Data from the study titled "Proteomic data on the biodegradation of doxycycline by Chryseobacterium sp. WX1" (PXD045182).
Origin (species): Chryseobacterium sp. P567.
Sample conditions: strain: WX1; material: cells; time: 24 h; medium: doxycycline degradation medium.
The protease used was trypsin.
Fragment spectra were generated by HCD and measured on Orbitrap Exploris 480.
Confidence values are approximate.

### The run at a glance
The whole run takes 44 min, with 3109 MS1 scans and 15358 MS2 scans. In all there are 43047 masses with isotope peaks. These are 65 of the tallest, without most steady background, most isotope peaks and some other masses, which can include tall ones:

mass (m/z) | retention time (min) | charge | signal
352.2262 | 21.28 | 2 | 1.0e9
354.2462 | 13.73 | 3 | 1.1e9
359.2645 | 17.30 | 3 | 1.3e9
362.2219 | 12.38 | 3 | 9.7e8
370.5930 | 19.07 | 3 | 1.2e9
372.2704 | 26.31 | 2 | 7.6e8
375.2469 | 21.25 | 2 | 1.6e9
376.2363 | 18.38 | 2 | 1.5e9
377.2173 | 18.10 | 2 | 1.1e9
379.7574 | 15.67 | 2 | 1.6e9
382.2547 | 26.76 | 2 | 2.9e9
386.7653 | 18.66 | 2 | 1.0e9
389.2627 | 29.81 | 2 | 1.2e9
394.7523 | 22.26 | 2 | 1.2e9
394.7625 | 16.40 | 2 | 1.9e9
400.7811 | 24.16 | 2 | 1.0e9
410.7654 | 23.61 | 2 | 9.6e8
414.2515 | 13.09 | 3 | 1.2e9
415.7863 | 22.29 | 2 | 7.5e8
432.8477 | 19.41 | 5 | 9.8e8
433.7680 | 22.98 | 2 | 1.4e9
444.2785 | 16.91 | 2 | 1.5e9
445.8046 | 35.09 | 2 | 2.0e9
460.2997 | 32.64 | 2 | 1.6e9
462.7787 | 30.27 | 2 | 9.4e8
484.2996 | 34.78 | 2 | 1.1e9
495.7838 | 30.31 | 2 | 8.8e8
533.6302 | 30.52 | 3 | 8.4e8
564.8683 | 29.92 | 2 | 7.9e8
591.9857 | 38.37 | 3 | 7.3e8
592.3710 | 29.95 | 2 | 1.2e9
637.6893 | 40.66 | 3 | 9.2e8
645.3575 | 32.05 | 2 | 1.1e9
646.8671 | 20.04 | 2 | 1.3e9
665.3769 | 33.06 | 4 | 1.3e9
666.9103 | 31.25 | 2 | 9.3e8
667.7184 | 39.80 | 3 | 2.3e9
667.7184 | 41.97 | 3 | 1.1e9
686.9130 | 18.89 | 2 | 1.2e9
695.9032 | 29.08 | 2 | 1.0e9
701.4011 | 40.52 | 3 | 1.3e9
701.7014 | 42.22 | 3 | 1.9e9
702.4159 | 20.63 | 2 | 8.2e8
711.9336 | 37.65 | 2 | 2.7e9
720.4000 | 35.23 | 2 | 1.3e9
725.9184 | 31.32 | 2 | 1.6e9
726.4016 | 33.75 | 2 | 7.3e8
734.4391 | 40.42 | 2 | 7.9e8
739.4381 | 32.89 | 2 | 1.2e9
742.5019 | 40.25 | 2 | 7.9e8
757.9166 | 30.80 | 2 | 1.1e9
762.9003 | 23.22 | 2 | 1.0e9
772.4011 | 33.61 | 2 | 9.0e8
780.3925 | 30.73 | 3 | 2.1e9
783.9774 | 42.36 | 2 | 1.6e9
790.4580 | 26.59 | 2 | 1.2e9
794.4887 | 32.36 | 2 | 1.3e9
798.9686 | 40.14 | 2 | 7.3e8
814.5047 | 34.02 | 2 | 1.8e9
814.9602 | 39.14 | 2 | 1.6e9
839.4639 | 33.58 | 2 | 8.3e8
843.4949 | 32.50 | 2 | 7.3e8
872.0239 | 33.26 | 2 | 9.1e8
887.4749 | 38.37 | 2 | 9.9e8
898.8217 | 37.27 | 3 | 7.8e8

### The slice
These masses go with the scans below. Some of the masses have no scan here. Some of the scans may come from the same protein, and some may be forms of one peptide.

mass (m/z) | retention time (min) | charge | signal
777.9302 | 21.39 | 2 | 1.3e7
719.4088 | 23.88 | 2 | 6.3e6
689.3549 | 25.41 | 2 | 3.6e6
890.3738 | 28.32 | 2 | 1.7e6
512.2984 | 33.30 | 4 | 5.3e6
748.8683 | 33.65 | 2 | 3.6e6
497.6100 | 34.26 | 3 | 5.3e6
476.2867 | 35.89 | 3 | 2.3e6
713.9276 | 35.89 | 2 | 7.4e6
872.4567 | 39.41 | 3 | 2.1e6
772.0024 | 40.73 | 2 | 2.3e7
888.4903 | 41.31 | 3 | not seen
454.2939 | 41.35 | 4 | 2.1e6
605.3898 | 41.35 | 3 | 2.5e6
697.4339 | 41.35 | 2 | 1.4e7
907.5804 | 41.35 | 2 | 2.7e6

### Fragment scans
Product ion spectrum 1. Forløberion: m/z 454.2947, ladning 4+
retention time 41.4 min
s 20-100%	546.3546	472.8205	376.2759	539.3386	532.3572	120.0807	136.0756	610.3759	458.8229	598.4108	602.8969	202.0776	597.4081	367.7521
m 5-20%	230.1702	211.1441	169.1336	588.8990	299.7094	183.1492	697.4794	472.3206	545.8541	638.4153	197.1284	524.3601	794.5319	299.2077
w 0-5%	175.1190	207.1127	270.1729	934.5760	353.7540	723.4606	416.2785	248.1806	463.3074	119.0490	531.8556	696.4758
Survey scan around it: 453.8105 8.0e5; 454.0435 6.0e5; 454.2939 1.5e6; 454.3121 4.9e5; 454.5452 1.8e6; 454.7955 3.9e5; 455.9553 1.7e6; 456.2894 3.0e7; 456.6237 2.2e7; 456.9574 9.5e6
Possible sequences:
1. (tmt)-FK(tmt)PLFLAYK(tmt), very strong, 99%
Source protein: Uncharacterized protein (EU348_16240, A0A411DQI2, Chryseobacterium indologenes)
Ions assigned:
Imm-F 120.08
Imm-Y 136.08
internal-PL-28 183.15
internal-PL 211.14
intact tag 230.17
y2^2 270.17
b2^2 367.75
y1 376.28
b3^2 416.28
b4^2 472.82
y2 539.34
b5^2 546.35
b6^2 602.90
y3 610.38
b7^2 638.42
y4 723.46

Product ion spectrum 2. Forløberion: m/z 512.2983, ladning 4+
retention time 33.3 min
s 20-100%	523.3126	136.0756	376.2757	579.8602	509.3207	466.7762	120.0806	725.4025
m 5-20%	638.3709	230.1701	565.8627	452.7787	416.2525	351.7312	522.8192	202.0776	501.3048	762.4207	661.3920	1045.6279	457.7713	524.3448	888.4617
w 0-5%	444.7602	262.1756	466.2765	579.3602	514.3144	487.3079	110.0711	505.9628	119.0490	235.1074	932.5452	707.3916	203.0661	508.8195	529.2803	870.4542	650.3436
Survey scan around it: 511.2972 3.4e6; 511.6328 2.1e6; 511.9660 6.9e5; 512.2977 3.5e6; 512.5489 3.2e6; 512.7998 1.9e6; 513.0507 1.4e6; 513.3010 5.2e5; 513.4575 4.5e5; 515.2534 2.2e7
Possible sequences:
1. (tmt)-K(tmt)DETLIYSDFK(tmt), very strong, 99%
Source protein: Histidine kinase (EU348_11355, A0A411DMZ9, Chryseobacterium indologenes)
Ions assigned:
Imm-F 120.08
Imm-Y 136.08
internal-SD 203.07
intact tag 230.17
y2^2 262.18
b2^2 351.73
y1 376.28
b3^2 416.25
b4-18^2 457.77
b4^2 466.78
b5-18^2 514.31
b5^2 523.31
b6^2 579.86
y3 638.37
b7^2 661.39
y4-18 707.39
y4 725.40
b9^2 762.42
y5-18 870.45
y5 888.46
b4 932.55
b5 1045.63

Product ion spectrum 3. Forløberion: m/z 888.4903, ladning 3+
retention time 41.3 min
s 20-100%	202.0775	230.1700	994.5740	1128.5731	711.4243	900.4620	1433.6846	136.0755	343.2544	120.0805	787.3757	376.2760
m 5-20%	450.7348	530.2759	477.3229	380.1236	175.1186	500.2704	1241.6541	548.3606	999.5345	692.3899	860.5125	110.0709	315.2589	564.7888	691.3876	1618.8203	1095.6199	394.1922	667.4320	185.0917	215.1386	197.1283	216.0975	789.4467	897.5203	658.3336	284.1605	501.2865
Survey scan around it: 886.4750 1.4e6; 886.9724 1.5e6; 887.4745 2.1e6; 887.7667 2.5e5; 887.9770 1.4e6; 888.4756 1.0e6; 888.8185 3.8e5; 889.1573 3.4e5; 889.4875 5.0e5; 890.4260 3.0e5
Possible sequences:
1. (tmt)-QGN(deam)QELVELLN(deam)VTPSVYATK(tmt), moderate, 70%
2. (tmt)-Q(deam)GNQELVELLN(deam)VTPSVYATK(tmt), very weak, 20%
Source protein: a variant or close relative of TonB-dependent receptor (EG352_16380, A0AAD0YY40, Chryseobacterium indologenes)
Ions assigned, taking the likeliest candidate:
Imm-Y 136.08
internal-PS 185.09
intact tag 230.17
internal-PSV 284.16
y1 376.28
y2 477.32
b3 530.28
y3 548.36
b4 658.33
y4 711.42
b5 787.38
y6 897.52
b6 900.46
y7 994.57
b7 999.53
y8 1095.62
b8 1128.57
b9 1241.65

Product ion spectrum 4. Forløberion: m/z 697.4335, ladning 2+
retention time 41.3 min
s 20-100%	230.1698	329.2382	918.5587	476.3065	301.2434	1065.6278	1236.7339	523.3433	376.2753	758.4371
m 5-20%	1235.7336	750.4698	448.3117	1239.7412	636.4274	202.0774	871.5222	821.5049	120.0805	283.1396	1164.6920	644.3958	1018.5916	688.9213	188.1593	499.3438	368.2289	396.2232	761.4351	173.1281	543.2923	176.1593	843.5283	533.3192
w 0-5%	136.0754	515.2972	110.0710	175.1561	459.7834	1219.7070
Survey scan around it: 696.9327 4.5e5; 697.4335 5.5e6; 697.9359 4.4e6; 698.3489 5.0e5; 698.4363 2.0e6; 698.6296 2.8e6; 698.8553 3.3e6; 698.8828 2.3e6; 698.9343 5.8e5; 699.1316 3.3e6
Possible sequences:
1. (tmt)-VFPANIFK(tmt), very strong, 99%
Source protein: Histidine kinase (EU348_11355, A0A411DMZ9, Chryseobacterium indologenes)
Ions assigned:
Imm-F 120.08
intact tag 230.17
internal-PAN 283.14
a1 301.24
b1 329.24
y1 376.28
internal-PANI 396.22
a2 448.31
y6^2 459.78
b2 476.31
y2 523.34
y7^2 533.32
internal-PANIF 543.29
y3 636.43
b4 644.40
prec-17^2 688.92
y4 750.47
b5 758.44
y5 821.50
a6 843.53
b6 871.52
y6 918.56
b7 1018.59
y7 1065.63

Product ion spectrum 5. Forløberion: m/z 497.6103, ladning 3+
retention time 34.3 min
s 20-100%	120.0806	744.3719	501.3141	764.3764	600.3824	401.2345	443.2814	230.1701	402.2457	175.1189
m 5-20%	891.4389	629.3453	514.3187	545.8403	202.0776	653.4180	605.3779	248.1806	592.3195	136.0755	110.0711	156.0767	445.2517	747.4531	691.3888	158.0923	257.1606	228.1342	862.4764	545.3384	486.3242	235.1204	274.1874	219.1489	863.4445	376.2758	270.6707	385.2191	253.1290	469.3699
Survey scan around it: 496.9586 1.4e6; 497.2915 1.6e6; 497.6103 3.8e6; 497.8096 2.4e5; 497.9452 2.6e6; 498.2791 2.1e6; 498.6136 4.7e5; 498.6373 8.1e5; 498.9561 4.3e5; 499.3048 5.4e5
Possible sequences:
1. (tmt)-GNLDN(deam)FVVQVR, very strong, 99%
Source protein: MotA/TolQ/ExbB proton channel family protein (EU348_01915, A0A411DHX4, Chryseobacterium indologenes)
Ions assigned:
Imm-F 120.08
y1-17 158.09
y1 175.12
internal-NL 228.13
intact tag 230.17
y2-17 257.16
y2 274.19
y3-17 385.22
b2 401.23
y3 402.25
a3 486.32
y4 501.31
b3 514.32
y5 600.38
b4 629.35
b5 744.37
y6 747.45
y7 862.48
a6 863.44
b6 891.44

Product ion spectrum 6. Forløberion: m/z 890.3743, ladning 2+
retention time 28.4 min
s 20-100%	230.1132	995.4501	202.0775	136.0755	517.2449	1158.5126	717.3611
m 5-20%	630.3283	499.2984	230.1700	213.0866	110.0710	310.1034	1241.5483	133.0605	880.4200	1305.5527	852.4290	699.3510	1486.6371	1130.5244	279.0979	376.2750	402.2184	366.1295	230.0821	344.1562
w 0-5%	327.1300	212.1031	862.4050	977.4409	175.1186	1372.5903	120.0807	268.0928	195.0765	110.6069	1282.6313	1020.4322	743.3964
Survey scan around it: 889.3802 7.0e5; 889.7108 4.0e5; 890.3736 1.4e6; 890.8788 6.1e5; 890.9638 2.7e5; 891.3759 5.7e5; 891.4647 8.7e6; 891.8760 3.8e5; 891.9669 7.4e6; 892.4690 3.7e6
Possible sequences:
1. (tmt)-GDDISYDYM(ox)MNPN, strong, 95%
Source protein: Uncharacterized protein (EU348_16240, A0A411DQI2, Chryseobacterium indologenes)
Ions assigned:
y1 133.06
Imm-Y 136.08
y2-18 212.10
y2-17 213.09
y2 230.11
intact tag 230.17
internal-YD 279.10
y3-17 327.13
y3 344.16
internal-SYD 366.13
b2 402.22
b3 517.24
b4 630.33
b5-18 699.35
b5 717.36
a6 852.43
b6-18 862.41
b6 880.42
b7-18 977.44
b7 995.45
a8 1130.52
b8 1158.51
b9-64 1241.55
b9 1305.55
b10-64 1372.59
b11-64 1486.64

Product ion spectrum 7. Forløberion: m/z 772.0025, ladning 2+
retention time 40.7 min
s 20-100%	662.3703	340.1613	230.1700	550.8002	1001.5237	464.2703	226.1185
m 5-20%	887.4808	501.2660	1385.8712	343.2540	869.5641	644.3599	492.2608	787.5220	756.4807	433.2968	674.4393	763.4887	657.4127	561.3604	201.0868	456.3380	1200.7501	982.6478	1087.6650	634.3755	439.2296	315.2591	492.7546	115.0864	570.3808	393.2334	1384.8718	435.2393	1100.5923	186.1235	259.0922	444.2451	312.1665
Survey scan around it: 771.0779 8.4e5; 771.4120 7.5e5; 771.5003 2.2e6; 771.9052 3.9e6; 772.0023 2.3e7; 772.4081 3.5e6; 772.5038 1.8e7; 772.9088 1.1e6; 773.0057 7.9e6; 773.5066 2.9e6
Possible sequences:
1. (tmt)-LLNSVLLQGK(tmt), very strong, 99%
Source protein: Histidine kinase (EU348_11355, A0A411DMZ9, Chryseobacterium indologenes)
Ions assigned:
intact tag 230.17
a1 315.26
b1 343.25
y2 433.30
b2 456.34
y3 561.36
b3 570.38
b4 657.41
y4 674.44
b5 756.48
prec-17^2 763.49
y5 787.52
b6 869.56
b7 982.65
y8 1087.67
y9 1200.75

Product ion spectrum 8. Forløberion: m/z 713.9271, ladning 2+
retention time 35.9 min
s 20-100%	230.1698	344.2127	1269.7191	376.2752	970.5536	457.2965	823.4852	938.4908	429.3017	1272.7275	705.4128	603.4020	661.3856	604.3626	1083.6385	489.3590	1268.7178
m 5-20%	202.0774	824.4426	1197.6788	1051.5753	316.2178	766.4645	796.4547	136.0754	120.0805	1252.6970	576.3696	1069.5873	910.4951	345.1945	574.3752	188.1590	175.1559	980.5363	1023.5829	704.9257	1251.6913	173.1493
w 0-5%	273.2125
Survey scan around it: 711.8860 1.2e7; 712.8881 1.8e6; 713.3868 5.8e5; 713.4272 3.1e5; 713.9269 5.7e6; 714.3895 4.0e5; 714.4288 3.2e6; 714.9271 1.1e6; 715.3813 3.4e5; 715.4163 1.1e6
Possible sequences:
1. (tmt)-NLFGYNIK(tmt), very strong, 99%
Source protein: TonB-dependent receptor (EG352_16380, A0AAD0YY40, Chryseobacterium indologenes)
Ions assigned:
Imm-F 120.08
Imm-Y 136.08
intact tag 230.17
a1 316.22
b1 344.21
y1 376.28
a2 429.30
b2 457.30
y2 489.36
a3 576.37
y3 603.40
b3 604.36
b4 661.39
prec-18^2 704.93
prec-17^2 705.41
y4 766.46
a5 796.45
y5 823.49
b5 824.44
a6 910.50
b6 938.49
y6 970.55
a7 1023.58
b7 1051.58
y7 1083.64

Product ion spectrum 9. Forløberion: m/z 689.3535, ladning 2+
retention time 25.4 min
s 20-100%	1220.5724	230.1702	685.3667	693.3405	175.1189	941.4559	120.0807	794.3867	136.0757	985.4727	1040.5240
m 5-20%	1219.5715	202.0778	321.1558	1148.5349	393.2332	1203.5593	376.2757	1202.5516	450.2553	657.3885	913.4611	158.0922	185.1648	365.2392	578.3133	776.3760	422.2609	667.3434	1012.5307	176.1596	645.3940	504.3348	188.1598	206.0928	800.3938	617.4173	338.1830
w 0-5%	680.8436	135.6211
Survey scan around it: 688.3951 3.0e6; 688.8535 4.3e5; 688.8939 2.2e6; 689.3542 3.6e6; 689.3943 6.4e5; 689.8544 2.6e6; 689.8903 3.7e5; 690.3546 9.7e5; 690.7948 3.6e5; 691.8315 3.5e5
Possible sequences:
1. (tmt)-YGQDTFVYR, very strong, 99%
Source protein: Uncharacterized protein (EU348_16240, A0A411DQI2, Chryseobacterium indologenes)
Ions assigned:
Imm-F 120.08
Imm-Y 136.08
y1-17 158.09
y1 175.12
intact tag 230.17
y2-17 321.16
y2 338.18
a1 365.24
b1 393.23
a2 422.26
b2 450.26
b3 578.31
prec-17^2 680.84
y5 685.37
b4 693.34
b5-18 776.38
b5 794.39
y6 800.39
a6 913.46
b6 941.46
y8 985.47
a7 1012.53
b7 1040.52

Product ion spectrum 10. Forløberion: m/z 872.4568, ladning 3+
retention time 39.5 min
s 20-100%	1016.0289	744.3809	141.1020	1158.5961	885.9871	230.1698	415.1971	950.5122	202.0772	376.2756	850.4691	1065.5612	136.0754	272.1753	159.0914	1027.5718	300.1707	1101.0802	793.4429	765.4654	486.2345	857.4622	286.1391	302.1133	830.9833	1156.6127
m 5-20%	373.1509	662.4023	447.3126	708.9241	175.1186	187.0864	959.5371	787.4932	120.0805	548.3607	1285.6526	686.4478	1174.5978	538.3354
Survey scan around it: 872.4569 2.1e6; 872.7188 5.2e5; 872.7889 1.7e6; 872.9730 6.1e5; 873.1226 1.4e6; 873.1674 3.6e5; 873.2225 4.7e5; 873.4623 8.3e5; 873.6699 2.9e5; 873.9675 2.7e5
Possible sequences:
1. LWDAVMEAGK(tmt)EEGIIPC(cam)GLAAR, very strong, 99%
Source protein: Aminomethyltransferase (gcvT, A0A411DM20, Chryseobacterium indologenes)
Ions assigned:
Imm-W 159.09
y1 175.12
intact tag 230.17
a2 272.18
internal-DAV 286.14
b2 300.17
internal-WD 302.11
internal-WDA 373.15
b3 415.20
b4 486.23
y7 744.38
y14^2 850.47
y8 857.46
y15^2 885.99
y16^2 950.51
y17^2 1016.03
y10 1027.57
y18^2 1065.56
y19^2 1101.08
y11 1156.61
y20^2 1158.60
y12 1285.65

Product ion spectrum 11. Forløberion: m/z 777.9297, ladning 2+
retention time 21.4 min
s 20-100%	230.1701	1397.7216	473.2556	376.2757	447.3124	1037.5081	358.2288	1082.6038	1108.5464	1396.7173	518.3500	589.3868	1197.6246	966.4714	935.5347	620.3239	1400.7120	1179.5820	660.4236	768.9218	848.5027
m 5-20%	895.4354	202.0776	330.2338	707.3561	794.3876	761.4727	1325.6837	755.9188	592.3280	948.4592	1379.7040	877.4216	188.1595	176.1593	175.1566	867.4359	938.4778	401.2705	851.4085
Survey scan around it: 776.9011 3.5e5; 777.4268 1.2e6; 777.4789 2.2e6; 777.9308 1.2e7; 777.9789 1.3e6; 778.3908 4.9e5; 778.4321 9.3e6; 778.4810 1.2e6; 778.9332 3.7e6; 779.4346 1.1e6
Possible sequences:
1. (tmt)-QDFSSTAAAAK(tmt), very strong, 99%
Source protein: Bifunctional chorismate mutase/prephenate dehydratase (AOB46_05495, A0A0N0ZWS3, Chryseobacterium indologenes)
Ions assigned:
intact tag 230.17
a1 330.23
b1 358.23
y1 376.28
y2 447.31
b2 473.26
y3 518.35
y4 589.39
a3 592.33
b3 620.32
y5 660.42
b4 707.36
y6 761.47
prec-18^2 768.92
b5 794.39
y7 848.50
a6 867.44
b6-18 877.42
b6 895.44
y8 935.53
a7 938.48
b7-18 948.46
b7 966.47
b8 1037.51
y9 1082.60
b9 1108.55
b10 1179.58
y10 1197.62

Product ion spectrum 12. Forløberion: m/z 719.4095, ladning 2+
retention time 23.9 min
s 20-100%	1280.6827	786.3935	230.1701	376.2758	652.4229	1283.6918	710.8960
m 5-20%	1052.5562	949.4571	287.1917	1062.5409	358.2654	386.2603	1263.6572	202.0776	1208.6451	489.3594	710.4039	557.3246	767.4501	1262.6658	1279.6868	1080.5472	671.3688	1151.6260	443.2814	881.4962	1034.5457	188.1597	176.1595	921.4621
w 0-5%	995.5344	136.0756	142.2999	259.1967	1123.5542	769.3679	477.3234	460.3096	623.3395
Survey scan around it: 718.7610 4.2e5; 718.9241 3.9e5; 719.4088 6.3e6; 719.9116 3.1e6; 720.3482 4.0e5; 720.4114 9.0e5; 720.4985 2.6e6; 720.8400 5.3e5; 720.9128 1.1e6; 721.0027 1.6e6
Possible sequences:
1. (tmt)-GVGNNDYLK(tmt), very strong, 99%
Source protein: TonB-dependent receptor (EG352_16380, A0AAD0YY40, Chryseobacterium indologenes)
Ions assigned:
Imm-Y 136.08
intact tag 230.17
a1 259.20
b1 287.19
a2 358.27
y1 376.28
b2 386.26
b3 443.28
y2 489.36
b4 557.32
y3 652.42
b5 671.37
prec-18^2 710.40
prec-17^2 710.90
y4 767.45
b6-17 769.37
b6 786.39
y5 881.50
a7 921.46
b7 949.46
y6 995.53
y7-18 1034.55
y7 1052.56
b8 1062.54
y8 1151.63

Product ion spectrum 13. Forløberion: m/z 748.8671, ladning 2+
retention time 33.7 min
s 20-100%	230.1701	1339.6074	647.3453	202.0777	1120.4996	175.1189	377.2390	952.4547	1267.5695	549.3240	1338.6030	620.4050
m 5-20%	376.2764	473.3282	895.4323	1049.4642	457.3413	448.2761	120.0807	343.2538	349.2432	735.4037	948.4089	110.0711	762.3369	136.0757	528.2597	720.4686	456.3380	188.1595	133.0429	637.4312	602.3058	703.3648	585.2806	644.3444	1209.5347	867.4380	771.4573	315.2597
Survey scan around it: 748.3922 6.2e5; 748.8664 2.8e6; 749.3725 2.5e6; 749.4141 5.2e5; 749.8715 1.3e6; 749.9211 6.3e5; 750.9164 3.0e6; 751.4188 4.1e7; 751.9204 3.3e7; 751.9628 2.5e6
Possible sequences:
1. (tmt)-FATWC(cam)GPC(cam)IR, very strong, 99%
Source protein: TlpA family protein disulfide reductase (EU348_21990, A0A411DTH9, Chryseobacterium indologenes)
Ions assigned:
Imm-F 120.08
Imm-C(cam) 133.04
y1 175.12
intact tag 230.17
a1 349.24
b1 377.24
b2 448.28
y4-17 528.26
b3 549.32
y5-17 585.28
y5 602.31
b4 735.40
y6 762.34
a5 867.44
b5 895.43
y7 948.41
b6 952.45
y8 1049.46
y9 1120.50
b8 1209.53

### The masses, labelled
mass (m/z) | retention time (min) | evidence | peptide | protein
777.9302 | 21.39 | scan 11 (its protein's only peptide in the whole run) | (tmt)-QDFSSTAAAAK(tmt) | Bifunctional chorismate mutase/prephenate dehydratase (A0A0N0ZWS3) (rests on one peptide)
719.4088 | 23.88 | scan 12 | (tmt)-GVGNNDYLK(tmt) | TonB-dependent receptor (A0AAD0YY40)
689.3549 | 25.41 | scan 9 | (tmt)-YGQDTFVYR | Uncharacterized protein (A0A411DQI2)
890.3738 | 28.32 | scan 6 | (tmt)-GDDISYDYM(ox)MNPN | Uncharacterized protein (A0A411DQI2)
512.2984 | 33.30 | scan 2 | (tmt)-K(tmt)DETLIYSDFK(tmt) | Histidine kinase (A0A411DMZ9)
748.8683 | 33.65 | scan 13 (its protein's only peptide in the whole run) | (tmt)-FATWC(cam)GPC(cam)IR | TlpA family protein disulfide reductase (A0A411DTH9) (rests on one peptide)
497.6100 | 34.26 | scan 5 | (tmt)-GNLDN(deam)FVVQVR | MotA/TolQ/ExbB proton channel family protein (A0A411DHX4)
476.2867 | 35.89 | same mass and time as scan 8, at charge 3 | (tmt)-NLFGYNIK(tmt) | TonB-dependent receptor (A0AAD0YY40)
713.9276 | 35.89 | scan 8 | (tmt)-NLFGYNIK(tmt) | TonB-dependent receptor (A0AAD0YY40)
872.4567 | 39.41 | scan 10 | LWDAVMEAGK(tmt)EEGIIPC(cam)GLAAR | gcvT
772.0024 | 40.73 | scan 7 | (tmt)-LLNSVLLQGK(tmt) | Histidine kinase (A0A411DMZ9)
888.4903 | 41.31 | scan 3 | (tmt)-QGN(deam)QELVELLN(deam)VTPSVYATK(tmt) (site uncertain) | a variant or close relative of TonB-dependent receptor (A0AAD0YY40)
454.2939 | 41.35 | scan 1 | (tmt)-FK(tmt)PLFLAYK(tmt) | Uncharacterized protein (A0A411DQI2)
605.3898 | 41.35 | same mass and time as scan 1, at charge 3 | (tmt)-FK(tmt)PLFLAYK(tmt) | Uncharacterized protein (A0A411DQI2)
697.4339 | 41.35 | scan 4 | (tmt)-VFPANIFK(tmt) | Histidine kinase (A0A411DMZ9)
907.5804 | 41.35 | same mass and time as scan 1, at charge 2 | (tmt)-FK(tmt)PLFLAYK(tmt) | Uncharacterized protein (A0A411DQI2)

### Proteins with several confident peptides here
- Scans 1, 6 and 9: 3 peptides of Uncharacterized protein (EU348_16240, A0A411DQI2, Chryseobacterium indologenes). These scans cover residues 232-240, 302-310 and 470-482 of its 584 residues.
- Scans 2, 4 and 7: 3 peptides of Histidine kinase (EU348_11355, A0A411DMZ9, Chryseobacterium indologenes). These scans cover residues 40-49, 168-178 and 212-219 of its 220 residues.
- Scans 3, 8 and 12: 3 peptides of TonB-dependent receptor (EG352_16380, A0AAD0YY40, Chryseobacterium indologenes) or of its close relatives.